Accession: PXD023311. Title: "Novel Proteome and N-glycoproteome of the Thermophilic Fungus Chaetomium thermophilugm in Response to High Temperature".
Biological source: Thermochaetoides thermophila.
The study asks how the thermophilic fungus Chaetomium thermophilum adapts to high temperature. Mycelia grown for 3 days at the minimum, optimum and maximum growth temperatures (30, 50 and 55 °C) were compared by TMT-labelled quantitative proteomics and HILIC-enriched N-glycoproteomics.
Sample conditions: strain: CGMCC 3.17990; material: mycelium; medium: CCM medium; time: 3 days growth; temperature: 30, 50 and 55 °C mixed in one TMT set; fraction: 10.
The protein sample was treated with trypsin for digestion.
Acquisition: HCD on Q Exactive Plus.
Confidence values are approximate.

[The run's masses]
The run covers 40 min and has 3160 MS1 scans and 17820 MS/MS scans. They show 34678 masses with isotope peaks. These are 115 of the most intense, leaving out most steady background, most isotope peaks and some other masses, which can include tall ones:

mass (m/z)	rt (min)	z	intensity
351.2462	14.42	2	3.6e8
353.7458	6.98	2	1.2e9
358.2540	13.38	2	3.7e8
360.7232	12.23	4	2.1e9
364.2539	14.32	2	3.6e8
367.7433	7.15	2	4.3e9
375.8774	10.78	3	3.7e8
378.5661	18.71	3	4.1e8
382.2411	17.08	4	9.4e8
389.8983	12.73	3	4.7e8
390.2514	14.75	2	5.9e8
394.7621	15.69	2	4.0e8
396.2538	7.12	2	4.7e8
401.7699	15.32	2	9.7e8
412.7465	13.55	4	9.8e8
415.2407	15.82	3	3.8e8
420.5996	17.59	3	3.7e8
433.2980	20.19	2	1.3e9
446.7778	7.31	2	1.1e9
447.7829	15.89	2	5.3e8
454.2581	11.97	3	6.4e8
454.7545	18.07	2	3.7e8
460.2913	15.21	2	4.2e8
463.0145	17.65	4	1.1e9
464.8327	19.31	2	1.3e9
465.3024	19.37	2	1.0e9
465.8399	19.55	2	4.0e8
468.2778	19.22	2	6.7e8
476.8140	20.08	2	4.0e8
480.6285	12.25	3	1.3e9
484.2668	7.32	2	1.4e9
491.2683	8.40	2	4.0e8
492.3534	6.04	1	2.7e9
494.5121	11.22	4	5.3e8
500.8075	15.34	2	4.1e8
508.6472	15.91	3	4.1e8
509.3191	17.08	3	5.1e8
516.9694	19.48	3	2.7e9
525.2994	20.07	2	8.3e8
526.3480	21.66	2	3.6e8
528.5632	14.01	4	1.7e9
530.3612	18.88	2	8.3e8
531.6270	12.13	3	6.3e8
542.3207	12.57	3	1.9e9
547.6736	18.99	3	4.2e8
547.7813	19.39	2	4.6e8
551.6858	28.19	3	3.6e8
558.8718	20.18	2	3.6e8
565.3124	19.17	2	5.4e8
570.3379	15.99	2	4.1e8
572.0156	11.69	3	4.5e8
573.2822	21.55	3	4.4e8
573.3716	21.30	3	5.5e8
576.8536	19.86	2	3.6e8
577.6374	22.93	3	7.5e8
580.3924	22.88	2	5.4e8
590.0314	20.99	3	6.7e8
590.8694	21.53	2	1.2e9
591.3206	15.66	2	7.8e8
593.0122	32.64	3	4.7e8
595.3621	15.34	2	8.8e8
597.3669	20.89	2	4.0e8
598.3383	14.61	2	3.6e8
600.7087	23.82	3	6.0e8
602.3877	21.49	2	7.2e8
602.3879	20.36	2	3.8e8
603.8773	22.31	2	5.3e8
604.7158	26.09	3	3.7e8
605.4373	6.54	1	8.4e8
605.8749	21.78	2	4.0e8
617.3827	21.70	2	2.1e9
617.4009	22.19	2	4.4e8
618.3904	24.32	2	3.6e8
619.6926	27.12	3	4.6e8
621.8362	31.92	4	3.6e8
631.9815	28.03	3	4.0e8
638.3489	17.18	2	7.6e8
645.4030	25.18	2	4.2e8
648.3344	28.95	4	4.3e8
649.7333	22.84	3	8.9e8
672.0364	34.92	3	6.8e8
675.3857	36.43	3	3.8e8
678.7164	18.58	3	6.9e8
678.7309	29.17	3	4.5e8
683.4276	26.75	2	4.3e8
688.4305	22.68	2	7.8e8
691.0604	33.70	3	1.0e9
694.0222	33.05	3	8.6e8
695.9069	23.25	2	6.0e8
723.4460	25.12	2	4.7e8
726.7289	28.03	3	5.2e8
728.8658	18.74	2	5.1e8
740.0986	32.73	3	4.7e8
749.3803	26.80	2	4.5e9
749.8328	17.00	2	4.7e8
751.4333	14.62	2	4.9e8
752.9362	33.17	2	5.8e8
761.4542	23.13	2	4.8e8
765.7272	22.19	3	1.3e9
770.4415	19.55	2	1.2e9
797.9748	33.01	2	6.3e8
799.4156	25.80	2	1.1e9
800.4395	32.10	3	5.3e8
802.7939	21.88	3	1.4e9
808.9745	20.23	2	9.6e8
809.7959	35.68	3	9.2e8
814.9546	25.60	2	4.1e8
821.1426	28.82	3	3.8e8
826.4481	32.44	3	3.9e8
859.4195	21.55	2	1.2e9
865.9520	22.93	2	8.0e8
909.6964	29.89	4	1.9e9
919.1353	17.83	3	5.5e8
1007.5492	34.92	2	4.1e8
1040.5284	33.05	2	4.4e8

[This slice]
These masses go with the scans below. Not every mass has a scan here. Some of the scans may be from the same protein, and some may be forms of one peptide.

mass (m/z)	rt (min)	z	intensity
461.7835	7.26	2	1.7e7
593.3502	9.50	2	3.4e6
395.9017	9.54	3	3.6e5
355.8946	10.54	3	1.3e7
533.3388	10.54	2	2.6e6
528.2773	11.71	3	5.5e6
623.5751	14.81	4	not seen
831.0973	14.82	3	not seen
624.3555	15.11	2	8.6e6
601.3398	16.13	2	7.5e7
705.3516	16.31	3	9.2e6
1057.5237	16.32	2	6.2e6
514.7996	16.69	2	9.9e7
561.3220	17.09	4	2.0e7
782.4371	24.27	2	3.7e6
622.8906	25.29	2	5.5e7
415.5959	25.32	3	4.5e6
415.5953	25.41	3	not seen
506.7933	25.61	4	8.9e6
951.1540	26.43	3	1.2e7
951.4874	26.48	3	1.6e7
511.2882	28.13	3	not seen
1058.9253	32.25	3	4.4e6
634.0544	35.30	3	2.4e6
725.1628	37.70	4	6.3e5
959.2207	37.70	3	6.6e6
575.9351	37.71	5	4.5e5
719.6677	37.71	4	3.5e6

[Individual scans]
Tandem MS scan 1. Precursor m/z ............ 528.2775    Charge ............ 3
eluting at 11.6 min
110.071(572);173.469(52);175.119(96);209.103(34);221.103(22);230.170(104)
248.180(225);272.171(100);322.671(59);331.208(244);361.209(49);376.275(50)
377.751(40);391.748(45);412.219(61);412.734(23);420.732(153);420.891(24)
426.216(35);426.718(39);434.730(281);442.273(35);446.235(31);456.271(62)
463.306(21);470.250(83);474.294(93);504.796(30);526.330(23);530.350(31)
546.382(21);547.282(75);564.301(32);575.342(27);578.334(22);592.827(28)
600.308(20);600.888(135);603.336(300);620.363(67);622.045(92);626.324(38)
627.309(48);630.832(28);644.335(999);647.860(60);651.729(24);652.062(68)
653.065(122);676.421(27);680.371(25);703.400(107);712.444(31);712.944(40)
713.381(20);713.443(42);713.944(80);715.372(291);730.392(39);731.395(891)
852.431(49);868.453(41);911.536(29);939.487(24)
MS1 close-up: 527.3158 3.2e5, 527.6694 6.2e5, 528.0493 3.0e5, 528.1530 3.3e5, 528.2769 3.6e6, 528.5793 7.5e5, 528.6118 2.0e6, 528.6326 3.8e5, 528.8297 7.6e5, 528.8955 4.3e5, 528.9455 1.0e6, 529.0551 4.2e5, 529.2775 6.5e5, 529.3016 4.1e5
Ions assigned: y1 +R 175.119 | y3 +GV 331.208 | y4 +D 446.235 | y5 +T 547.282 | y6 +P 644.335 | y6++ 322.671 | y7 +A 715.372 | y8 +H 852.431 | y8++ 426.718 | b1 +[TMT6plex]-M 361.209 | b2 +I 474.294 | b3 +E 603.336 | b4 +Q 731.395 | b5 +H 868.453 | b5++ 434.730 | b6 +A 939.487 | b6++ 470.250 | y6-H2O 626.324 | y6-NH3 627.309 | b4-H2O 713.381 | b5-NH3++ 426.216 | a3 575.342 | a4 703.400 | internal HA 209.103 | H immonium 110.071 | cleaved tag 230.170
Best match: [TMT6plex]-MIEQHAPTDGVR
ID confidence: very high

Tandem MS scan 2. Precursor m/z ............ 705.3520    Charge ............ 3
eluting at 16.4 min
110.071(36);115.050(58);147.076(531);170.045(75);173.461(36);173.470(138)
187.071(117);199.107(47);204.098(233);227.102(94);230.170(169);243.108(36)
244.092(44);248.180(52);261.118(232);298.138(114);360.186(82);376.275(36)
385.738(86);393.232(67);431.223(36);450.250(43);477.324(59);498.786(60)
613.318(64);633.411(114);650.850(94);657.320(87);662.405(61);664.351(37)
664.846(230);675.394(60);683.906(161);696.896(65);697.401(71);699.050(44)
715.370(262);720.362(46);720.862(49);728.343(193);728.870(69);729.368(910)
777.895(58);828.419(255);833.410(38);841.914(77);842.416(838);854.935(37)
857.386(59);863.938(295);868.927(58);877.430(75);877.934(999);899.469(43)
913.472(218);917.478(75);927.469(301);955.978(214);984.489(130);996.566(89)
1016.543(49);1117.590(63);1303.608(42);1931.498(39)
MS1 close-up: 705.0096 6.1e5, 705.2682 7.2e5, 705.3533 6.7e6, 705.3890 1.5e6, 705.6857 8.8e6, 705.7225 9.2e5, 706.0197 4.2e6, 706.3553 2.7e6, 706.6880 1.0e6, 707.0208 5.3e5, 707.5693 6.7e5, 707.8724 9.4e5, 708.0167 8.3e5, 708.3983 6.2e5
Ions assigned: y1 +Q 147.076 | y2 +G 204.098 | y3 +G 261.118 | y4 +V 360.186 | y5 +A 431.223 | y7 +PE 657.320 | b1 +[TMT6plex]-Y 393.232 | b2 +G 450.250 | b3 +Y 613.318 | b4 +D 728.343 | b5 +E 857.386 | b7++ +NK[TMT6plex] 664.846 | b8++ +E 729.368 | b9++ +P 777.895 | b10++ +E 842.416 | b11++ +A 877.934 | b12++ +V 927.469 | b13++ +G 955.978 | b14++ +G 984.489 | y2-NH3 187.071 | y3-H2O 243.108 | y3-NH3 244.092 | b8-H2O++ 720.362 | b10-H2O++ 833.410 | b11-H2O++ 868.927 | internal GG 115.050 | internal EP-CO 199.107 | internal EP 227.102 | internal PEA 298.138 | cleaved tag 230.170 | b8-H2O++ isotope 720.862
Best match: [TMT6plex]-YGYDENK[TMT6plex]EPEAVGGQ
ID confidence: very high
Further peaks fit a co-eluting peptide: [TMT6plex]-VLSDDGTVTPEHGVTK[TMT6plex] (3+), giving y1 376.275 | y2 477.324 | y4 633.411 | b7 917.478 | y7 996.566 | b8 1016.543 | b9 1117.590

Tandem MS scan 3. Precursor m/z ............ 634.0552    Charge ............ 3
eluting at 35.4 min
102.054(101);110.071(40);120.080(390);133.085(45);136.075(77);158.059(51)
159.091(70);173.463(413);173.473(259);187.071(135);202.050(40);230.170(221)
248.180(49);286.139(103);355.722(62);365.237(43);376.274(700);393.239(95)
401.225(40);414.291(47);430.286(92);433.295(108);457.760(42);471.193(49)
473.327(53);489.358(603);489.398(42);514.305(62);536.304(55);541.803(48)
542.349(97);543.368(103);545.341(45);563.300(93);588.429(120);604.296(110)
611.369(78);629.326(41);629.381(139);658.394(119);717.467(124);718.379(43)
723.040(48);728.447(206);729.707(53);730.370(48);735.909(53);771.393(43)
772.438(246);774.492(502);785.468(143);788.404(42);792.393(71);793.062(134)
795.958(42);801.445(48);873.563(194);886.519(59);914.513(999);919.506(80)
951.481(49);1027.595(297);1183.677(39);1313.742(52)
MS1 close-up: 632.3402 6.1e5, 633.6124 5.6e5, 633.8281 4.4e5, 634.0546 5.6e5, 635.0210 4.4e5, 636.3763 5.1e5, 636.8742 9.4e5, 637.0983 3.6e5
Ions assigned: y1 +K[TMT6plex] 376.274 | y2 +L 489.358 | y3 +V 588.429 | y4 +E 717.467 | y5 +G 774.492 | y6 +V 873.563 | b2 +[TMT6plex]-AL 414.291 | b3 +Q 542.349 | b4 +S 629.381 | b5 +V 728.447 | b6 +G 785.468 | b4-H2O 611.369 | internal VGE 286.139 | E immonium 102.054 | cleaved tag 230.170
Best match: [TMT6plex]-ALQSVGQIVGEVLK[TMT6plex] isolated at M+1
ID confidence: high

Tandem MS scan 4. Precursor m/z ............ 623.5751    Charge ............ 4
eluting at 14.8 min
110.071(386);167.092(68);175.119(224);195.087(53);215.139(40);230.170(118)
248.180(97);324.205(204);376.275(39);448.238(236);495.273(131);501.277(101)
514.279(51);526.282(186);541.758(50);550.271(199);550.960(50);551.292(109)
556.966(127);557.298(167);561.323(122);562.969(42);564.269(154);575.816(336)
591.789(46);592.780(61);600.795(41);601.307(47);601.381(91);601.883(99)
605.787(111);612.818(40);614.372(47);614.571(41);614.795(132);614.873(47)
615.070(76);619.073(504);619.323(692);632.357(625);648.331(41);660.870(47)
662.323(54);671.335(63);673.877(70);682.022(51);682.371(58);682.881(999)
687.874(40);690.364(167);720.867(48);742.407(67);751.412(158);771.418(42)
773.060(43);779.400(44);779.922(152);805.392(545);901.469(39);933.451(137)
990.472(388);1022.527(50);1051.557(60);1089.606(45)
Ions assigned: y1 +R 175.119 | y3++ +K[TMT6plex]D 324.205 | y7 1051.557 | y7++ 526.282 | y8++ +V 575.816 | y9++ +L 632.357 | y10++ +T 682.881 | y11++ +H 751.412 | y11+++ 501.277 | y12++ +G 779.922 | y13+++ +Q 562.969 | y14++ +D 901.469 | y14+++ 601.307 | y16++ +LE 1022.527 | y16+++ 682.022 | b1 +[TMT6plex]-W[Dioxidation] 448.238 | b2 +L 561.323 | b3 +E 690.364 | b4 +D 805.392 | b5 +Q 933.451 | b6 +G 990.472 | b7++ +H 564.269 | b8++ +T 614.795 | b9++ +L 671.335 | b10++ +V 720.867 | b16+++ 773.060 | y10-H2O++ 673.877 | y11-H2O++ 742.407 | b8-H2O++ 605.787 | b9-H2O++ 662.323 | p-H2O++++ 619.073 | p-NH3++++ 619.323 | internal GH-CO 167.092 | internal GH 195.087 | internal TL 215.139 | H immonium 110.071 | cleaved tag 230.170
Best match: [TMT6plex]-W[Dioxidation]LEDQGHTLVTTSDK[TMT6plex]DR
ID confidence: high

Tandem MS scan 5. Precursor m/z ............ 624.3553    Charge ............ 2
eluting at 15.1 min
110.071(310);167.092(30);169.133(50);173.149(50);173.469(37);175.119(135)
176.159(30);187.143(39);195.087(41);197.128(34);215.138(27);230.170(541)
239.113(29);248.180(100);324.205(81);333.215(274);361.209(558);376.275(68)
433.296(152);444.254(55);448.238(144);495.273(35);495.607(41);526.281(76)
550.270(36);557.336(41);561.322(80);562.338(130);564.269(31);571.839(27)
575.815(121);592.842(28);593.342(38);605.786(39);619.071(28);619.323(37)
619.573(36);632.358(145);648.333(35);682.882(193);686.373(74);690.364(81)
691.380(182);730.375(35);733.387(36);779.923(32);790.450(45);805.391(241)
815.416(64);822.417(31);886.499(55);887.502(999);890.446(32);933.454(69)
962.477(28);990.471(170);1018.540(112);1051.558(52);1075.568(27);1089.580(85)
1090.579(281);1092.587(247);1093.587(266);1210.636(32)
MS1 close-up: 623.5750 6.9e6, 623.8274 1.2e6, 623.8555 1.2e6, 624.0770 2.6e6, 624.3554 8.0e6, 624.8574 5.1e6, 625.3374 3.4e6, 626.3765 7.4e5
Ions assigned: y1 +K[TMT6plex] 376.275 | y2 +G 433.296 | y3 +E 562.338 | y4 +E 691.380 | y5 +V 790.450 | y6 +P 887.502 | y6++ 444.254 | b1 +[TMT6plex]-M 361.209 | b3 +PV 557.336 | b4 +E 686.373 | b5 +E 815.416 | a1 333.215 | cleaved tag 230.170
Best match: [TMT6plex]-MPVEEGK[TMT6plex]
ID confidence: very high

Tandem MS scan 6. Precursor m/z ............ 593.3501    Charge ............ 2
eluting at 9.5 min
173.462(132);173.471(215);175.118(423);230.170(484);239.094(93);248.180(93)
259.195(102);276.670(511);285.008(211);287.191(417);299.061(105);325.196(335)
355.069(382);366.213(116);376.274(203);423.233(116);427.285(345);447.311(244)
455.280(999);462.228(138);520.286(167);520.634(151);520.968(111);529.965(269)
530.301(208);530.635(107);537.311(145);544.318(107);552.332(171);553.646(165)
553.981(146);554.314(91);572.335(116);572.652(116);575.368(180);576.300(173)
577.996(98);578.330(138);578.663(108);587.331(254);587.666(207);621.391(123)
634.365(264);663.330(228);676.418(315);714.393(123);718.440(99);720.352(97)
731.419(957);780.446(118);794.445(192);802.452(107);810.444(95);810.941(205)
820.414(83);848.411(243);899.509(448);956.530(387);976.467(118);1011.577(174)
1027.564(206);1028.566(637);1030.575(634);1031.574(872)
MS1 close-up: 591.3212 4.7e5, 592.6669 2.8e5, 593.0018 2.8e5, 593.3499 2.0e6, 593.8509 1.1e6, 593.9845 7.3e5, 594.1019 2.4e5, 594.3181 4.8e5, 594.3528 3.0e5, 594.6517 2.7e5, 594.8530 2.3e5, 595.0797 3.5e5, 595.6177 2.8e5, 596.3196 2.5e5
Ions assigned: y1 +R 175.118 | y5 537.311 | y6 +P 634.365 | y7 +P 731.419 | y7++ 366.213 | y8 +A 802.452 | y9 +P 899.509 | b1 +[TMT6plex]-G 287.191 | b3 +PA 455.280 | b4 +P 552.332 | b9 1011.577 | y3-H2O 325.196 | y4-NH3 423.233 | y5-NH3 520.286 | y7-NH3 714.393 | a1 259.195 | a3 427.285 | cleaved tag 230.170
Best match: [TMT6plex]-GPAPPPPPAR
ID confidence: very high

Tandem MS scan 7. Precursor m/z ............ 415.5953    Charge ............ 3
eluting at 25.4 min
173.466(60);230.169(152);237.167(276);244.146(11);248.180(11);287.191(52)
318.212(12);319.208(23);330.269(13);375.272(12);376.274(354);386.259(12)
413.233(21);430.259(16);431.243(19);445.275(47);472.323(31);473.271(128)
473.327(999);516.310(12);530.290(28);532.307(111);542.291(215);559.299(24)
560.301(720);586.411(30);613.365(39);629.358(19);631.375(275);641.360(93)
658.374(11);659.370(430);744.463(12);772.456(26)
Ions assigned: y1 +K[TMT6plex] 376.274 | y2 +P 473.327 | y2++ 237.167 | y3 +L 586.411 | b1 +[TMT6plex]-G 287.191 | b2 +W 473.271 | b3 +S 560.301 | b4 +V 659.370 | b5 +L 772.456 | b3-H2O 542.291 | b4-H2O 641.360 | a2 445.275 | a3 532.307 | a4 631.375 | a5 744.463 | cleaved tag 230.169
Best match: [TMT6plex]-GWSVLPK[TMT6plex]
ID confidence: very high

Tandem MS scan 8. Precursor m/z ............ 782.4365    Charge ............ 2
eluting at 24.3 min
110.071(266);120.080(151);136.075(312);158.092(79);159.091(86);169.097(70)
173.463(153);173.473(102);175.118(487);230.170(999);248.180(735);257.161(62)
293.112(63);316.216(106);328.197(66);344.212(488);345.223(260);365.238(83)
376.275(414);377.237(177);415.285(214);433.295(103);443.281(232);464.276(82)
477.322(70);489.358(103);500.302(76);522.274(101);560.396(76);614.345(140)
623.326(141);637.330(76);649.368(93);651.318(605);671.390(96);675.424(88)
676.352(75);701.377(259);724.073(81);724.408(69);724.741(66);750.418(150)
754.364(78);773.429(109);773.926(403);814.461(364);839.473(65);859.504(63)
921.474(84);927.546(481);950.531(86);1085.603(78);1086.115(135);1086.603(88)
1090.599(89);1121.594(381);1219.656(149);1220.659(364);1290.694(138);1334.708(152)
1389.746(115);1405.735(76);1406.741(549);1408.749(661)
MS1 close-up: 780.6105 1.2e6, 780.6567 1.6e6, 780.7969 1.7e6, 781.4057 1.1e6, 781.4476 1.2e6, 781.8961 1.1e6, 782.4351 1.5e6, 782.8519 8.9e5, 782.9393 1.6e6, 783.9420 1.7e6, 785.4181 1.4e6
Ions assigned: y1 +R 175.118 | y3 +AV 345.223 | y5 +YE 637.330 | y6 +L 750.418 | y8 +SI 950.531 | y10 +GN 1121.594 | y11 +V 1220.659 | b1 +[TMT6plex]-N 344.212 | b2 +V 443.281 | b3 +G 500.302 | b4 +N 614.345 | b5 +S 701.377 | b6 +I 814.461 | b7 +L 927.546 | b8 +Y 1090.599 | b9 +E 1219.656 | b10 +A 1290.694 | b11 +V 1389.746 | y1-NH3 158.092 | y2-NH3 257.161 | y3-NH3 328.197 | a1 316.216 | a2 415.285 | p-H2O++ 773.429 | p-NH3++ 773.926 | internal YE 293.112 | Y immonium 136.075 | cleaved tag 230.170
Best match: [TMT6plex]-NVGNSILYEAVR
ID confidence: very high

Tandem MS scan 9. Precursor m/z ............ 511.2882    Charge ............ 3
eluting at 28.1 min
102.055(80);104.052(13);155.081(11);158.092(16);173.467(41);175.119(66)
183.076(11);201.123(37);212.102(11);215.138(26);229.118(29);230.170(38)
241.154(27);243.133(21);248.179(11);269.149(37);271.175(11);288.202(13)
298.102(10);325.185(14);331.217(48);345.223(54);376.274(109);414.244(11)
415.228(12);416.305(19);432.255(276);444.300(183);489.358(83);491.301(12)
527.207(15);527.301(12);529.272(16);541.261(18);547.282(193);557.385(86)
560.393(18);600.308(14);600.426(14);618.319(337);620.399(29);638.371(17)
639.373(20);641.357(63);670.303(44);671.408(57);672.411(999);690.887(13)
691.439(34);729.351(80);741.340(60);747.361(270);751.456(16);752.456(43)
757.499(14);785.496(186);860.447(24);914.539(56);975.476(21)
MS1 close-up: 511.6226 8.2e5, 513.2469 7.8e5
Ions assigned: y1 +R 175.119 | y2 +L 288.202 | y3 +G 345.223 | y4 +S 432.255 | y5 +D 547.282 | y6 +A 618.319 | y7 +E 747.361 | y8 +I 860.447 | y9 +D 975.476 | b1 +[TMT6plex]-T 331.217 | b2 +I 444.300 | b3 +L 557.385 | b4 +D 672.411 | b5 +I 785.496 | b6 +E 914.539 | y1-NH3 158.092 | y2-NH3 271.175 | y4-H2O 414.244 | y4-NH3 415.228 | y5-H2O 529.272 | y6-H2O 600.308 | y7-H2O 729.351 | a2 416.305 | a5 757.499 | internal LD-CO 201.123 | internal IE-CO 215.138 | internal LD 229.118 | internal IE 243.133 | E immonium 102.055 | cleaved tag 230.170
Best match: [TMT6plex]-TILDIEADSGLR
ID confidence: very high

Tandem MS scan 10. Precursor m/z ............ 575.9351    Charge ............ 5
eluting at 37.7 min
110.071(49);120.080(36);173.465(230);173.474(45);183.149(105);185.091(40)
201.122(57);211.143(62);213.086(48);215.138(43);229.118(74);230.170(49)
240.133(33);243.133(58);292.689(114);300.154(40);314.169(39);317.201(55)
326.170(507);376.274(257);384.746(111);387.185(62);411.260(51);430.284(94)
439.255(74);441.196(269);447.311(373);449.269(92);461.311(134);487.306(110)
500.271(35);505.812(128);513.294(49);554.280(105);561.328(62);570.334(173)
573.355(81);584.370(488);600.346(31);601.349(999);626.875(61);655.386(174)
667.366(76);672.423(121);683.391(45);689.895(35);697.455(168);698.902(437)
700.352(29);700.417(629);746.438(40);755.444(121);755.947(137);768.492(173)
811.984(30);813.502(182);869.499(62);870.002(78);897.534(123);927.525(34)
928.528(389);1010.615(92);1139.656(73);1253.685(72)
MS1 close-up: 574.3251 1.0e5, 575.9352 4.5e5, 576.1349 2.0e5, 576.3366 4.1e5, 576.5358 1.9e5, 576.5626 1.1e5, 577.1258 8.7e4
Ions assigned: y1 +K[TMT6plex] 376.274 | y2 +A 447.311 | y3 +H 584.370 | y3++ 292.689 | y4 +L 697.455 | y5 +A 768.492 | y5++ 384.746 | y6 +E 897.534 | y6++ 449.269 | y7 +L 1010.615 | y7++ 505.812 | y8 +E 1139.656 | y8++ 570.334 | y9++ +I 626.875 | y10++ +G 655.386 | y11++ +S 698.902 | y12++ +I 755.444 | y13++ +I 811.984 | y14++ +D 869.499 | b1 +[TMT6plex]-S 317.201 | b2 +L 430.284 | b3 +G 487.306 | b4 +N 601.349 | b5 +V 700.417 | b6 +I 813.502 | b7 +D 928.528 | b10 +PLD 1253.685 | y8-H2O++ 561.328 | y11-H2O++ 689.895 | y12-H2O++ 746.438 | b5-NH3 683.391 | a4 573.355 | a5 672.423 | internal PL-CO 183.149 | internal DP-CO 185.091 | internal IS 201.122 | internal PL 211.143 | internal DP 213.086 | internal IE-CO 215.138 | internal ID 229.118 | internal IE 243.133 | internal GIE 300.154 | internal LEA 314.169 | internal IDP 326.170 | internal SGIE 387.185 | internal IDPL 439.255 | internal DPLD 441.196 | H immonium 110.071 | cleaved tag 230.170 | y12++ isotope 755.947 | y14++ isotope 870.002
Best match: [TMT6plex]-SLGNVIDPLDIISGIELEALHAK[TMT6plex]
ID confidence: very high

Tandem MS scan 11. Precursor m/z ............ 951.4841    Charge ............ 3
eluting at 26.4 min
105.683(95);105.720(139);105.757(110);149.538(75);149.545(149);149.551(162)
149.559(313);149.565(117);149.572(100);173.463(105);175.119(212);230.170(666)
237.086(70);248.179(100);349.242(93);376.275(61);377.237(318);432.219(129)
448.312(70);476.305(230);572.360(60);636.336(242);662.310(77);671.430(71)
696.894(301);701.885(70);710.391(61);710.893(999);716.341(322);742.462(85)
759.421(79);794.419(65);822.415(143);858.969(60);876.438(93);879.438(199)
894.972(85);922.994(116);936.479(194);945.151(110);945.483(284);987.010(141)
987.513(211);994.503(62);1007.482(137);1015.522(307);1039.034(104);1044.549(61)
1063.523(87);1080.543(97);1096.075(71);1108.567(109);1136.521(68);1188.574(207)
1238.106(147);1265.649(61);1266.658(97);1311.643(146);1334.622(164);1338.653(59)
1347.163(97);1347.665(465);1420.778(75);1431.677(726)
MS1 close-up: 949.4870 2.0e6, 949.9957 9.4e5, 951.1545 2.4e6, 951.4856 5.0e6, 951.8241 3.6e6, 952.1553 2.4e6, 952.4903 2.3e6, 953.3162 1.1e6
Ions assigned: y1 +R 175.119 | y3 +QE 432.219 | y5 +TE 662.310 | y7 +TL 876.438 | y8 +M 1007.482 | y9 +E 1136.521 | y11 +PT 1334.622 | y12 +P 1431.677 | y12++ 716.341 | y13++ +K[TMT6plex] 894.972 | y15++ +PS 987.010 | y16++ +G 1015.522 | y17++ +W 1108.567 | y18++ +C[Carbamidomethyl] 1188.574 | y19++ +V 1238.106 | b1 +[TMT6plex]-F 377.237 | b2 +V 476.305 | b3 +C[Carbamidomethyl] 636.336 | b4 +W 822.415 | b5 +G 879.438 | b7 +PS 1063.523 | b8 +K[TMT6plex] 1420.778 | b8++ 710.893 | b9++ +P 759.421 | b12++ +PTE 922.994 | b14++ +MT 1039.034 | b8-H2O++ 701.885 | b18-H2O++ 1265.649 | a1 349.242 | a2 448.312 | a4 794.419 | p-H2O+++ 945.151 | p-NH3+++ 945.483 | cleaved tag 230.170 | y15++ isotope 987.513
Best match: [TMT6plex]-FVC[Carbamidomethyl]WGPSK[TMT6plex]PPTEMTLTEQER isolated at M+1
ID confidence: very high

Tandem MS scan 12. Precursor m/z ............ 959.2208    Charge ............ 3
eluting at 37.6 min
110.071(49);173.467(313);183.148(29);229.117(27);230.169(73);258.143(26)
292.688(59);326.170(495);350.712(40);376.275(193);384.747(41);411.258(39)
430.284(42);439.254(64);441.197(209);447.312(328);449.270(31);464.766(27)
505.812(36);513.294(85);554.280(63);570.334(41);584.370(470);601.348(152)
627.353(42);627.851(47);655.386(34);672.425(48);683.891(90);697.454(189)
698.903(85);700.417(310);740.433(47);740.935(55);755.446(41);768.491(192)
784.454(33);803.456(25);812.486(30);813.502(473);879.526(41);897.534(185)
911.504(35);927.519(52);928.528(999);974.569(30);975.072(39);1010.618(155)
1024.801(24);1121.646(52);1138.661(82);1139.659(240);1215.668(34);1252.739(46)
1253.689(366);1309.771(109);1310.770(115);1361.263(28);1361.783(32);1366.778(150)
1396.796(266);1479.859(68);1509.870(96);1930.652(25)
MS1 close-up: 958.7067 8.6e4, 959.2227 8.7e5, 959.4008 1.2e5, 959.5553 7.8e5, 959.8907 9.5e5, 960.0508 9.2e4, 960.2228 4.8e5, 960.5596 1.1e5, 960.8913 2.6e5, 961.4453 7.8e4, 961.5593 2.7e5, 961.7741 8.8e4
The same neutral mass as scan 10, at another charge and at about the same time. Shared peaks include that scan's y6++, y7, y7++, y8, y8++, y10++, y11++ and y12++.
Ions assigned: y1 +K[TMT6plex] 376.275 | y2 +A 447.312 | y3 +H 584.370 | y3++ 292.688 | y4 +L 697.454 | y5 +A 768.491 | y5++ 384.747 | y6 +E 897.534 | y6++ 449.270 | y7 +L 1010.618 | y7++ 505.812 | y8 +E 1139.659 | y8++ 570.334 | y9 +I 1252.739 | y10 +G 1309.771 | y10++ 655.386 | y11 +S 1396.796 | y11++ 698.903 | y12 +I 1509.870 | y12++ 755.446 | y16++ 974.569 | b2 +[TMT6plex]-SL 430.284 | b4 +GN 601.348 | b5 +V 700.417 | b6 +I 813.502 | b7 +D 928.528 | b9 +PL 1138.661 | b10 +D 1253.689 | b11 +I 1366.778 | b12 +I 1479.859 | y6-H2O 879.526 | b7-NH3 911.504 | b9-NH3 1121.646 | a5 672.425 | internal ID 229.117 | internal ISG 258.143 | internal IDP 326.170 | internal IDPL 439.254 | internal DPLD 441.197 | H immonium 110.071 | cleaved tag 230.169 | y16++ isotope 975.072 | y10 isotope 1310.770
Best match: [TMT6plex]-SLGNVIDPLDIISGIELEALHAK[TMT6plex]
ID confidence: very high

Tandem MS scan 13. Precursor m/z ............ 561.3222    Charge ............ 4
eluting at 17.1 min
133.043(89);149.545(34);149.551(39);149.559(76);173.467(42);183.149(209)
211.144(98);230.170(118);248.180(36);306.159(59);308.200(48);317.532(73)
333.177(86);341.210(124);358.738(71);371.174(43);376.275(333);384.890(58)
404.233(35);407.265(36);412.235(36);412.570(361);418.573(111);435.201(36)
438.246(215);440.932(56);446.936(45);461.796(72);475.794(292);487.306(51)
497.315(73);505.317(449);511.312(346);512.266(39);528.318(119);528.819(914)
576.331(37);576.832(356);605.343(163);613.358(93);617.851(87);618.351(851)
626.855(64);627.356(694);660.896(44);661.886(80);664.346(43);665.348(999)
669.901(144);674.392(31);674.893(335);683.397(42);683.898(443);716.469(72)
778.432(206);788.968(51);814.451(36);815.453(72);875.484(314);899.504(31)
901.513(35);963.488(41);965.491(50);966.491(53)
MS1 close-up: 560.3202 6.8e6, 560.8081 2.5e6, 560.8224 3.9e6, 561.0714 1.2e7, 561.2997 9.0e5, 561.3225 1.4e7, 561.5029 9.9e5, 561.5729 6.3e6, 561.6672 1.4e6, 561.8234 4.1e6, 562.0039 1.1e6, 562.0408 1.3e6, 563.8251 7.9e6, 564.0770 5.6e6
Ions assigned: y1 +K[TMT6plex] 376.275 | y2 +E 505.317 | y3 +C[Carbamidomethyl] 665.348 | y3++ 333.177 | y4 +L 778.432 | y5 +P 875.484 | y5++ 438.246 | b2 +[TMT6plex]-K[TMT6plex]E 716.469 | b2++ 358.738 | b3++ +P 407.265 | b4++ +H 475.794 | b4+++ 317.532 | b5++ +A 511.312 | b5+++ 341.210 | b6++ +M 576.832 | b6+++ 384.890 | b7++ +T 627.356 | b7+++ 418.573 | b8++ +I 683.898 | b10++ +PL 788.968 | y2-H2O 487.306 | b7-H2O++ 618.351 | b8-H2O++ 674.893 | internal IP-CO 183.149 | internal IP 211.144 | internal PLC[Carbamidomethyl] 371.174 | C(cam) immonium 133.043 | cleaved tag 230.170
Best match: [TMT6plex]-K[TMT6plex]EPHAMTIPLC[Carbamidomethyl]EK[TMT6plex] isolated at M+1
ID confidence: very high

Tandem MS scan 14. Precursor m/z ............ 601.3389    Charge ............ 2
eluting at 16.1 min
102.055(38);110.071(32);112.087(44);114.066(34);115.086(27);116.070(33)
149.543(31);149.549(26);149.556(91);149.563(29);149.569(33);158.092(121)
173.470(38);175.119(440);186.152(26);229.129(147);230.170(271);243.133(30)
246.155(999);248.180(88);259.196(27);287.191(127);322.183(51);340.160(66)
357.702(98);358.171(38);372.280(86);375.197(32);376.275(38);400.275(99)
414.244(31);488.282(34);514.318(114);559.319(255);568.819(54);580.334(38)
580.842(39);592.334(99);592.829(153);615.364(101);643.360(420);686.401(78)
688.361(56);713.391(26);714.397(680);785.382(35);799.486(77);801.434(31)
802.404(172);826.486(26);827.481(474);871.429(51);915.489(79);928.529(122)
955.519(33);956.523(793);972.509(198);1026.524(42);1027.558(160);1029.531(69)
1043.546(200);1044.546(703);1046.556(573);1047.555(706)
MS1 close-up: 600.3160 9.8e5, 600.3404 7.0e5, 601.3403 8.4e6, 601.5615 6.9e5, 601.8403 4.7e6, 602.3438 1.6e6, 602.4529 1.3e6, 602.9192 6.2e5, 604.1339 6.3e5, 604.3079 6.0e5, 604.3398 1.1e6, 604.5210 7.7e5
Ions assigned: y1 +R 175.119 | y2 +A 246.155 | y3 +E 375.197 | y4 +L 488.282 | y5 +A 559.319 | y6 +E 688.361 | y7 +N 802.404 | y8 +I 915.489 | b1 +[TMT6plex]-G 287.191 | b2 +I 400.275 | b3 +N 514.318 | b4 +E 643.360 | b5 +A 714.397 | b6 +L 827.481 | b7 +E 956.523 | b8 +A 1027.558 | y1-NH3 158.092 | y2-NH3 229.129 | y3-NH3 358.171 | y7-NH3 785.382 | a1 259.196 | a2 372.280 | a4 615.364 | a5 686.401 | a6 799.486 | a7 928.529 | p-H2O++ 592.334 | p-NH3++ 592.829 | internal LE 243.133 | E immonium 102.055 | R-NH3 immonium 112.087 | cleaved tag 230.170
Best match: [TMT6plex]-GINEALEAR
ID confidence: very high

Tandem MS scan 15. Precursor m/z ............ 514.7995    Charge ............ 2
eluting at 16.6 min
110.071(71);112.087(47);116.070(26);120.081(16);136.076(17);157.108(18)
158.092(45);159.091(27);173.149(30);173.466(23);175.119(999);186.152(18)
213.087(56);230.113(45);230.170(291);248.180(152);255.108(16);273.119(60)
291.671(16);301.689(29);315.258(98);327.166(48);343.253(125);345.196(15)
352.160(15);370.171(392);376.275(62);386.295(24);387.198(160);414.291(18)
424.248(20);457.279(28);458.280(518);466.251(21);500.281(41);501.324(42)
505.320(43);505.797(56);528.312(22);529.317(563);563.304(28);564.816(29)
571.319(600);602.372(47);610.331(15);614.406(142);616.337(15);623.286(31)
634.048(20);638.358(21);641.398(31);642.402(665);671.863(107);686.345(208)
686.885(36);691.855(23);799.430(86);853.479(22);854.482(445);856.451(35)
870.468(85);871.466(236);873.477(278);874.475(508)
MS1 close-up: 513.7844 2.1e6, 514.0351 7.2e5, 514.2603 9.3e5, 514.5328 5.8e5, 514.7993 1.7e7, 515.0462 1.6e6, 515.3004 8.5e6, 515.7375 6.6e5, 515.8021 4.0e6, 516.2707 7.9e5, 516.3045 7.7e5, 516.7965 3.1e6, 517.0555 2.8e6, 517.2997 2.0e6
Ions assigned: y1 +R 175.119 | y3 +PD 387.198 | y4 +I 500.281 | y5 +A 571.319 | y6 +D 686.345 | b1 +[TMT6plex]-I 343.253 | b2 +D 458.280 | b3 +A 529.317 | b4 +I 642.402 | b6 +PD 854.482 | y1-H2O 157.108 | y1-NH3 158.092 | y2-NH3 273.119 | y3-NH3 370.171 | a1 315.258 | a3 501.324 | a4 614.406 | p-H2O++ 505.797 | internal PD 213.087 | R-NH3 immonium 112.087 | cleaved tag 230.170
Best match: [TMT6plex]-IDAIPDR
ID confidence: very high

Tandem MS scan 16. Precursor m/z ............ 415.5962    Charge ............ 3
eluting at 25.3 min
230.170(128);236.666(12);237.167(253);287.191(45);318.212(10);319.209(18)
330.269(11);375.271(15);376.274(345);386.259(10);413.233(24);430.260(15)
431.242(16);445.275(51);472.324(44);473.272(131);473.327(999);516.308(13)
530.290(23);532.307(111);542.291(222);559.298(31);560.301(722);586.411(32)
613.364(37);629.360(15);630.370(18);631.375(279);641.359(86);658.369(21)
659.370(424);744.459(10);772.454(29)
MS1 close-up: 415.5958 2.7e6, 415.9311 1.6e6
Same precursor as scan 7 and at about the same time. Recurring here: that scan's b2, b3, b4, b5, y1, y2, y2++ and y3.
Ions assigned: y1 +K[TMT6plex] 376.274 | y2 +P 473.327 | y2++ 237.167 | y3 +L 586.411 | b1 +[TMT6plex]-G 287.191 | b2 +W 473.272 | b3 +S 560.301 | b4 +V 659.370 | b5 +L 772.454 | b3-H2O 542.291 | b4-H2O 641.359 | a2 445.275 | a3 532.307 | a4 631.375 | a5 744.459 | cleaved tag 230.170
Best match: [TMT6plex]-GWSVLPK[TMT6plex]
ID confidence: very high

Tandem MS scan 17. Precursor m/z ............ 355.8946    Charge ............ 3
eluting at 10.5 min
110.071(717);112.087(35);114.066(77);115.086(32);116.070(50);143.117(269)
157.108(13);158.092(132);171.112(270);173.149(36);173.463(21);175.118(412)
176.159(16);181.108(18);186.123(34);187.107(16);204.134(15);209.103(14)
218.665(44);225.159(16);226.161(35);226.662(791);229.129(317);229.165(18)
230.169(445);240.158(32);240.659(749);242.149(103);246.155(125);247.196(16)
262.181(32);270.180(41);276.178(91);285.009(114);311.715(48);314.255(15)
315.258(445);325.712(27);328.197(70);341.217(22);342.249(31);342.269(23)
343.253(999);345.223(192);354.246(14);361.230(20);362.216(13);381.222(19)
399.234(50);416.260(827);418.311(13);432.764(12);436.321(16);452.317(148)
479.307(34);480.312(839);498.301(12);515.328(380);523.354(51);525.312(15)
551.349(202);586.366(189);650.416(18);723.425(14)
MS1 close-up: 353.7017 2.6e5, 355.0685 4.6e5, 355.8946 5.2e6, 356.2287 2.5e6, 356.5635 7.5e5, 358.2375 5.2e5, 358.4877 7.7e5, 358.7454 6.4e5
Ions assigned: y1 +R 175.118 | y2 +A 246.155 | y3 +V 345.223 | y4 +A 416.260 | y5 +V 515.328 | y6 +A 586.366 | y7 +H 723.425 | y7++ 362.216 | b1 +[TMT6plex]-I 343.253 | b2 +H 480.312 | b2++ 240.659 | b3 +A 551.349 | b3++ 276.178 | b4 +V 650.416 | b4++ 325.712 | b5++ +A 361.230 | y1-H2O 157.108 | y1-NH3 158.092 | y2-NH3 229.129 | y3-NH3 328.197 | y4-NH3 399.234 | y5-NH3 498.301 | a1 315.258 | a2 452.317 | a3 523.354 | internal AV-CO 143.117 | internal AV 171.112 | internal HA-CO 181.108 | internal HA 209.103 | internal AVA 242.149 | internal VAV 270.180 | internal AVAV 341.217 | H immonium 110.071 | R-NH3 immonium 112.087 | cleaved tag 230.169
Best match: [TMT6plex]-IHAVAVAR
ID confidence: very high

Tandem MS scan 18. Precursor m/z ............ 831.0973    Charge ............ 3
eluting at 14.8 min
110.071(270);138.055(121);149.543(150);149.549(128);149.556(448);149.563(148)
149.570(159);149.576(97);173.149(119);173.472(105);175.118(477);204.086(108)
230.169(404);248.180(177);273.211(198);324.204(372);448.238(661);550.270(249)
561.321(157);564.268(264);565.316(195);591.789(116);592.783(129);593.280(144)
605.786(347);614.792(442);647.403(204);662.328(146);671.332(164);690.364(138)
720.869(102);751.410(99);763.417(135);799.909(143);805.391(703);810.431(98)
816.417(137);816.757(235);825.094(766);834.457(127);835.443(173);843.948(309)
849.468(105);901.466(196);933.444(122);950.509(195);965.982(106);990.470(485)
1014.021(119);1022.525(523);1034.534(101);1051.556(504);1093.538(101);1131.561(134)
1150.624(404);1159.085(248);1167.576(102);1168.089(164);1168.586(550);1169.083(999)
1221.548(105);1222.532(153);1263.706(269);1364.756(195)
The same neutral mass as scan 4, at another charge and at about the same time. Recurring here: that scan's b9++, b10++, y1, y3++, y7, y11++, y14++ and y16++.
Ions assigned: y1 +R 175.118 | y3 +K[TMT6plex]D 647.403 | y3++ 324.204 | y5 +SD 849.468 | y6 +T 950.509 | y7 +T 1051.556 | y8 +V 1150.624 | y9 +L 1263.706 | y10 +T 1364.756 | y11++ +H 751.410 | y13++ +QG 843.948 | y14++ +D 901.466 | y15++ +E 965.982 | y16++ +L 1022.525 | b1 +[TMT6plex]-W[Dioxidation] 448.238 | b2 +L 561.321 | b3 +E 690.364 | b4 +D 805.391 | b5 +Q 933.444 | b6 +G 990.470 | b7++ +H 564.268 | b8++ +T 614.792 | b9++ +L 671.332 | b10++ +V 720.869 | b16++ 1159.085 | y7-NH3 1034.534 | y13-NH3++ 835.443 | y16-NH3++ 1014.021 | b8-H2O++ 605.786 | b9-H2O++ 662.328 | p-H2O+++ 825.094 | H immonium 110.071 | cleaved tag 230.169
Best match: [TMT6plex]-W[Dioxidation]LEDQGHTLVTTSDK[TMT6plex]DR
ID confidence: high

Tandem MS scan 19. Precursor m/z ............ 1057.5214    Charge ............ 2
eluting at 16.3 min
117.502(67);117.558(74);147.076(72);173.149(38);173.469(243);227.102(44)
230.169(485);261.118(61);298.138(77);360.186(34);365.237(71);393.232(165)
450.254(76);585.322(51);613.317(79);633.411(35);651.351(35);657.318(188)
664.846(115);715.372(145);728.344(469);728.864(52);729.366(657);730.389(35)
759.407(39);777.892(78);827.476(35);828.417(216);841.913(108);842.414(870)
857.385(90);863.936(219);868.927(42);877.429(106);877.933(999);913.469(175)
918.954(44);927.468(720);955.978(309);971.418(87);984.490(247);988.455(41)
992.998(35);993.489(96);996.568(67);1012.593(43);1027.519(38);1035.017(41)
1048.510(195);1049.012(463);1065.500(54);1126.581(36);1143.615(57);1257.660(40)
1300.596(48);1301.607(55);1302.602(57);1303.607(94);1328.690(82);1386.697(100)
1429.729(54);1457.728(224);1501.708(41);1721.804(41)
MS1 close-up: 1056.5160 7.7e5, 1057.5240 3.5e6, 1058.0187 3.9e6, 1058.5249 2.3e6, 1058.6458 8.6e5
The same neutral mass as scan 2, in a different charge state and at about the same time. Shared peaks include that scan's b11++, b12++, b13++, b14++, y1, y3, y4 and y7.
Ions assigned: y1 +Q 147.076 | y3 +GG 261.118 | y4 +V 360.186 | y7 +PEA 657.318 | y9 +K[TMT6plex]E 1143.615 | y10 +N 1257.660 | y11 +E 1386.697 | y14 +GYD 1721.804 | b1 +[TMT6plex]-Y 393.232 | b2 +G 450.254 | b3 +Y 613.317 | b4 +D 728.344 | b5 +E 857.385 | b7 +NK[TMT6plex] 1328.690 | b7++ 664.846 | b8 +E 1457.728 | b8++ 729.366 | b9++ +P 777.892 | b10++ +E 842.414 | b11++ +A 877.933 | b12++ +V 927.468 | b13++ +G 955.978 | b14++ +G 984.490 | y9-NH3 1126.581 | b11-H2O++ 868.927 | b12-NH3++ 918.954 | a1 365.237 | a3 585.322 | a8 1429.729 | p-H2O++ 1048.510 | p-NH3++ 1049.012 | internal EP 227.102 | internal PEA 298.138 | internal ENK[TMT6plex]E 730.389 | cleaved tag 230.169
Best match: [TMT6plex]-YGYDENK[TMT6plex]EPEAVGGQ
ID confidence: very high

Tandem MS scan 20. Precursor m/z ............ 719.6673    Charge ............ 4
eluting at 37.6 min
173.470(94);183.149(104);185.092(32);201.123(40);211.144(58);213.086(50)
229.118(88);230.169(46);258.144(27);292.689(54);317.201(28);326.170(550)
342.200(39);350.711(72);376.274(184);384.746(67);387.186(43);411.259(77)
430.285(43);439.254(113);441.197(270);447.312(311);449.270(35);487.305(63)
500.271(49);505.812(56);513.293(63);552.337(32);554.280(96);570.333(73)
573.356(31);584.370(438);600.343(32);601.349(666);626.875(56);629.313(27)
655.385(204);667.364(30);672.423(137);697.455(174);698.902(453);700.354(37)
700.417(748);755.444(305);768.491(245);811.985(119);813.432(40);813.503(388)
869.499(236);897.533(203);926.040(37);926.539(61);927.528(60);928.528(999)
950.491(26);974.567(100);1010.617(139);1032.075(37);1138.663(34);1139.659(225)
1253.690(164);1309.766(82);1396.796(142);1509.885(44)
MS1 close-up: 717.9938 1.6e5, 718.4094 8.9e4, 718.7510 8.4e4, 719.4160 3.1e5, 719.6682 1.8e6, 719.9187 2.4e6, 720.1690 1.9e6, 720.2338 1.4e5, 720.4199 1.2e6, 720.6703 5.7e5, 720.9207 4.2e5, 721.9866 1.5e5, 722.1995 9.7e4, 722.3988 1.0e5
Same neutral mass as scan 12, in a different charge state and at about the same time. The peaks in common include that scan's y8++, y10, y10++, y11, y11++, y12, y12++ and y16++.
Ions assigned: y1 +K[TMT6plex] 376.274 | y2 +A 447.312 | y3 +H 584.370 | y3++ 292.689 | y4 +L 697.455 | y5 +A 768.491 | y5++ 384.746 | y6 +E 897.533 | y6++ 449.270 | y7 +L 1010.617 | y7++ 505.812 | y8 +E 1139.659 | y8++ 570.333 | y9++ +I 626.875 | y10 +G 1309.766 | y10++ 655.385 | y11 +S 1396.796 | y11++ 698.902 | y12 +I 1509.885 | y12++ 755.444 | y13++ +I 811.985 | y14++ +D 869.499 | y15++ +L 926.040 | y16++ +P 974.567 | y17++ +D 1032.075 | b1 +[TMT6plex]-S 317.201 | b2 +L 430.285 | b3 +G 487.305 | b4 +N 601.349 | b5 +V 700.417 | b6 +I 813.503 | b7 +D 928.528 | b9 +PL 1138.663 | b10 +D 1253.690 | a4 573.356 | a5 672.423 | internal PL-CO 183.149 | internal DP-CO 185.092 | internal IS 201.123 | internal PL 211.144 | internal DP 213.086 | internal ID 229.118 | internal ISG 258.144 | internal IDP 326.170 | internal LDI 342.200 | internal SGIE 387.186 | internal IDPL 439.254 | internal DPLD 441.197 | internal PLDII 552.337 | cleaved tag 230.169 | y15++ isotope 926.539
Best match: [TMT6plex]-SLGNVIDPLDIISGIELEALHAK[TMT6plex]
ID confidence: very high

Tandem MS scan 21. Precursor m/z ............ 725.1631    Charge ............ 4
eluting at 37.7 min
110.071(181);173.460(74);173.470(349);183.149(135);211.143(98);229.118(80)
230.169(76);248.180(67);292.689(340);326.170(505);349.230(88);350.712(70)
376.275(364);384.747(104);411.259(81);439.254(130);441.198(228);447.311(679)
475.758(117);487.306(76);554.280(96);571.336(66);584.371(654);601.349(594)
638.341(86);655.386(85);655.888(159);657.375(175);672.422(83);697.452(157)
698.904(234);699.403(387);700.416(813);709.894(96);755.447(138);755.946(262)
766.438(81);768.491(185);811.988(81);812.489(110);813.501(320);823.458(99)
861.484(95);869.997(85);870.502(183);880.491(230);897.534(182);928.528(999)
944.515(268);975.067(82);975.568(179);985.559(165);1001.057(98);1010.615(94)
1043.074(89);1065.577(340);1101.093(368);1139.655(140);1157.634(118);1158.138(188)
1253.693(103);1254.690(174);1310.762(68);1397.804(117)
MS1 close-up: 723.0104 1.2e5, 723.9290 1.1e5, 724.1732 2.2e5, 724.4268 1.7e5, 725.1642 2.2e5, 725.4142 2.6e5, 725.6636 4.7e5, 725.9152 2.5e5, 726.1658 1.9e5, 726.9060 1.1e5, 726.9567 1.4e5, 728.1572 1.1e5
Relative to scan 12, this peptide measures about 21.98 Da heavier. Shared peaks include scan 12's y5, y5++, y6, y7, y8, y10++, y11++ and y12++. Moved by the same mass, divided by the ion's charge: scan 12's y16++ to 985.559.
Ions assigned: y1 +K[TMT6plex] 376.275 | y2 +A 447.311 | y3 +H 584.371 | y3++ 292.689 | y4 +L 697.452 | y4++ 349.230 | y5 +A 768.491 | y5++ 384.747 | y6 +E 897.534 | y7 +L 1010.615 | y8 +E 1139.655 | y10++ +GI 655.386 | y11++ +S 698.904 | y12++ +I 755.447 | y13++ +I 811.988 | y14++ +D[Cation:Na] 880.491 | y16++ +PL 985.559 | y16+++ 657.375 | y17++ +D 1043.074 | y19+++ +VI 766.438 | y21+++ +GN 823.458 | b3 +[TMT6plex]-SLG 487.306 | b4 +N 601.349 | b5 +V 700.416 | b6 +I 813.501 | b7 +D 928.528 | a5 672.422 | internal PL-CO 183.149 | internal PL 211.143 | internal ID 229.118 | internal IDP 326.170 | internal IDPL 439.254 | H immonium 110.071 | cleaved tag 230.169 | y11++ isotope 699.403 | y13++ isotope 812.489
Best match: [TMT6plex]-SLGNVIDPLDIISGIELEALHAK[TMT6plex] with a sodium ion in place of a proton (+21.982 Da) (unlocalised)
ID confidence: high

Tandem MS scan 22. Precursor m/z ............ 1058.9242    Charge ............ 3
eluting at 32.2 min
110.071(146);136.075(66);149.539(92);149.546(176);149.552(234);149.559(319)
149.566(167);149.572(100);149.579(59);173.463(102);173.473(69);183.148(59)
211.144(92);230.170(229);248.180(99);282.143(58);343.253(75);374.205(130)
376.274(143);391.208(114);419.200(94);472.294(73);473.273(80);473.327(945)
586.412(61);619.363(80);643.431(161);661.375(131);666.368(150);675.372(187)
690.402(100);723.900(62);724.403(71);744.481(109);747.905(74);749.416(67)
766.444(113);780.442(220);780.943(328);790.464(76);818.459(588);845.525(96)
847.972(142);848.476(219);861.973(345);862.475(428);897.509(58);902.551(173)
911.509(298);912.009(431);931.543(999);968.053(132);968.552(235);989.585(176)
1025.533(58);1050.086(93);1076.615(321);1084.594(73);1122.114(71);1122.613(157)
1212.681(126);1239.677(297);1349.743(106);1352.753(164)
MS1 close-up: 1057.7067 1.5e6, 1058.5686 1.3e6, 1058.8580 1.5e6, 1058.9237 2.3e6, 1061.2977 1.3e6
Ions assigned: y1 +K[TMT6plex] 376.274 | y2 +P 473.327 | y3 +L 586.412 | y4 +G 643.431 | y5 +T 744.481 | y6 +T 845.525 | y7 +G 902.551 | y8 +S 989.585 | y9 +S 1076.615 | y10 +Y 1239.677 | y11 +L 1352.753 | y19++ 1122.114 | b1 +[TMT6plex]-L 343.253 | b2 +E 472.294 | b3 +F 619.363 | b4 +A 690.402 | b5 +Q 818.459 | b6 +L 931.543 | b9 +PPS 1212.681 | b10 +H 1349.743 | b10++ 675.372 | b11++ +P 723.900 | b12++ +L 780.442 | b13++ +Y 861.973 | b14++ +V 911.509 | b15++ +L 968.053 | b10-H2O++ 666.368 | b17-NH3++ 1084.594 | a5 790.464 | internal LP-CO 183.148 | internal LP 211.144 | internal PPS 282.143 | internal PLY 374.205 | internal PPSH 419.200 | internal PLYV 473.273 | H immonium 110.071 | Y immonium 136.075 | cleaved tag 230.170 | b11++ isotope 724.403 | b12++ isotope 780.943 | b13++ isotope 862.475 | b14++ isotope 912.009 | b15++ isotope 968.552 | y19++ isotope 1122.613
Best match: [TMT6plex]-LEFAQLPPSHPLYVLYSSGTTGLPK[TMT6plex] isolated at M+1
ID confidence: very high

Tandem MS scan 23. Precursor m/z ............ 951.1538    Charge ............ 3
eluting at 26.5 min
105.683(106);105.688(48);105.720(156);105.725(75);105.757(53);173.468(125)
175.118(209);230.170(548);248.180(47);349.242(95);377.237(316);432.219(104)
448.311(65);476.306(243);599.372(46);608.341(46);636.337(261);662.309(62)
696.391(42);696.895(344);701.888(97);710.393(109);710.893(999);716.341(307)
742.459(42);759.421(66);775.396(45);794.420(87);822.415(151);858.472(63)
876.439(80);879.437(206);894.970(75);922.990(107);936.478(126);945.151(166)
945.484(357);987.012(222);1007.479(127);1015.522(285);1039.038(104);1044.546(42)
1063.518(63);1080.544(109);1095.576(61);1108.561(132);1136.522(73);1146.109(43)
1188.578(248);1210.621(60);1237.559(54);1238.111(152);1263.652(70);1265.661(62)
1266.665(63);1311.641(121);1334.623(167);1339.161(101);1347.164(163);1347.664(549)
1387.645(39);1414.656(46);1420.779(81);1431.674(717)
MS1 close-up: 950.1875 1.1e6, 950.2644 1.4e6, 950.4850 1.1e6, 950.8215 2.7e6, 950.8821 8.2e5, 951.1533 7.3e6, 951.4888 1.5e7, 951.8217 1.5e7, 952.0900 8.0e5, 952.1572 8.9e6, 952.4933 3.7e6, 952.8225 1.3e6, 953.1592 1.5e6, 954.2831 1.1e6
Ions assigned: y1 +R 175.118 | y3 +QE 432.219 | y5 +TE 662.309 | y6 +L 775.396 | y7 +T 876.439 | y8 +M 1007.479 | y9 +E 1136.522 | y10 +T 1237.559 | y11 +P 1334.623 | y12 +P 1431.674 | y12++ 716.341 | y13++ +K[TMT6plex] 894.970 | y15++ +PS 987.012 | y16++ +G 1015.522 | y17++ +W 1108.561 | y18++ +C[Carbamidomethyl] 1188.578 | y19++ +V 1238.111 | b1 +[TMT6plex]-F 377.237 | b2 +V 476.306 | b3 +C[Carbamidomethyl] 636.337 | b4 +W 822.415 | b5 +G 879.437 | b7 +PS 1063.518 | b8 +K[TMT6plex] 1420.779 | b8++ 710.893 | b9++ +P 759.421 | b11++ +PT 858.472 | b12++ +E 922.990 | b14++ +MT 1039.038 | b15++ +L 1095.576 | b16++ +T 1146.109 | b17++ +E 1210.621 | b19++ +QE 1339.161 | y12-NH3 1414.656 | b8-H2O++ 701.888 | a1 349.242 | a2 448.311 | a3 608.341 | a4 794.420 | p-H2O+++ 945.151 | p-NH3+++ 945.484 | internal GPSK[TMT6plex] 599.372 | cleaved tag 230.170
Best match: [TMT6plex]-FVC[Carbamidomethyl]WGPSK[TMT6plex]PPTEMTLTEQER
ID confidence: very high

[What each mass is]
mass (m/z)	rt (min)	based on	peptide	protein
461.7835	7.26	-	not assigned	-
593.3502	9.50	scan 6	[TMT6plex]-GPAPPPPPAR	Putative wiskott-aldrich syndrome protein (G0S173)
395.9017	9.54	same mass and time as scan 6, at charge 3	[TMT6plex]-GPAPPPPPAR	Putative wiskott-aldrich syndrome protein (G0S173)
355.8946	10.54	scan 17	[TMT6plex]-IHAVAVAR	Putative wiskott-aldrich syndrome protein (G0S173)
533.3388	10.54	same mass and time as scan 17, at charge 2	[TMT6plex]-IHAVAVAR	Putative wiskott-aldrich syndrome protein (G0S173)
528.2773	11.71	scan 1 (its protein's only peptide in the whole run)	[TMT6plex]-MIEQHAPTDGVR	NTF2 domain-containing protein (G0SG92) (rests on one peptide)
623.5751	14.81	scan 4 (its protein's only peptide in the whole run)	[TMT6plex]-W[Dioxidation]LEDQGHTLVTTSDK[TMT6plex]DR	FDH (rests on one peptide)
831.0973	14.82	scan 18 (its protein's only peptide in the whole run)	[TMT6plex]-W[Dioxidation]LEDQGHTLVTTSDK[TMT6plex]DR	FDH (rests on one peptide)
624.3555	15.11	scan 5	[TMT6plex]-MPVEEGK[TMT6plex]	Valine--tRNA ligase, mitochondrial (G0S102)
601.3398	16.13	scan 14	[TMT6plex]-GINEALEAR	Valine--tRNA ligase, mitochondrial (G0S102)
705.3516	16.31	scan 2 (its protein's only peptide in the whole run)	[TMT6plex]-YGYDENK[TMT6plex]EPEAVGGQ	Putative fatty acid binding protein (G0S8K5) (rests on one peptide)
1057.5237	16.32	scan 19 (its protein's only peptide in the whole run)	[TMT6plex]-YGYDENK[TMT6plex]EPEAVGGQ	Putative fatty acid binding protein (G0S8K5) (rests on one peptide)
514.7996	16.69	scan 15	[TMT6plex]-IDAIPDR	Reductase-like protein (G0S725)
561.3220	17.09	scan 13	[TMT6plex]-K[TMT6plex]EPHAMTIPLC[Carbamidomethyl]EK[TMT6plex] isolated at M+1	Valine--tRNA ligase, mitochondrial (G0S102)
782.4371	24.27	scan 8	[TMT6plex]-NVGNSILYEAVR	AP-1 complex subunit gamma (G0SGW9)
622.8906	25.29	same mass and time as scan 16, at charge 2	[TMT6plex]-GWSVLPK[TMT6plex]	Reductase-like protein (G0S725)
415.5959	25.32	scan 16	[TMT6plex]-GWSVLPK[TMT6plex]	Reductase-like protein (G0S725)
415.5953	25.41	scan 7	[TMT6plex]-GWSVLPK[TMT6plex]	Reductase-like protein (G0S725)
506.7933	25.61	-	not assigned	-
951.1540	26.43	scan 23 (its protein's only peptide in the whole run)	[TMT6plex]-FVC[Carbamidomethyl]WGPSK[TMT6plex]PPTEMTLTEQER	Uncharacterized protein (G0SEF4) (rests on one peptide)
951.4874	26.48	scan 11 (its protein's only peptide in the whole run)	[TMT6plex]-FVC[Carbamidomethyl]WGPSK[TMT6plex]PPTEMTLTEQER isolated at M+1	Uncharacterized protein (G0SEF4) (rests on one peptide)
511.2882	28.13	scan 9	[TMT6plex]-TILDIEADSGLR	AP-1 complex subunit gamma (G0SGW9)
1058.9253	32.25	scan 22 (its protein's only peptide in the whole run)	[TMT6plex]-LEFAQLPPSHPLYVLYSSGTTGLPK[TMT6plex] isolated at M+1	Acetoacetate-CoA ligase-like protein (G0S6K2) (rests on one peptide)
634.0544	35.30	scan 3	[TMT6plex]-ALQSVGQIVGEVLK[TMT6plex] isolated at M+1	-
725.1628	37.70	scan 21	[TMT6plex]-SLGNVIDPLDIISGIELEALHAK[TMT6plex] + a sodium ion in place of a proton (+21.982 Da) (site open)	Valine--tRNA ligase, mitochondrial (G0S102)
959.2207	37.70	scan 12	[TMT6plex]-SLGNVIDPLDIISGIELEALHAK[TMT6plex]	Valine--tRNA ligase, mitochondrial (G0S102)
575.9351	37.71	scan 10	[TMT6plex]-SLGNVIDPLDIISGIELEALHAK[TMT6plex]	Valine--tRNA ligase, mitochondrial (G0S102)
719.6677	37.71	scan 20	[TMT6plex]-SLGNVIDPLDIISGIELEALHAK[TMT6plex]	Valine--tRNA ligase, mitochondrial (G0S102)

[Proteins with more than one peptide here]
- Scans 5, 10, 12, 13, 14, 20 and 21: 4 peptides of Valine--tRNA ligase, mitochondrial (CTHT_0011860, G0S102, Chaetomium thermophilum). These scans cover residues 116-122, 422-434, 631-653 and 761-769 of its 1037 residues.
- Scans 6 and 17: 2 peptides of Putative wiskott-aldrich syndrome protein (CTHT_0012580, G0S173, Chaetomium thermophilum). These scans cover residues 24-31 and 298-307 of its 568 residues.
- Scans 7, 15 and 16: 2 peptides of Reductase-like protein (CTHT_0035900, G0S725, Chaetomium thermophilum). These scans cover residues 241-247 and 273-279 of its 298 residues.
- Scans 8 and 9: 2 peptides of AP-1 complex subunit gamma (CTHT_0067850, G0SGW9, Chaetomium thermophilum). These scans cover residues 288-311 of its 854 residues.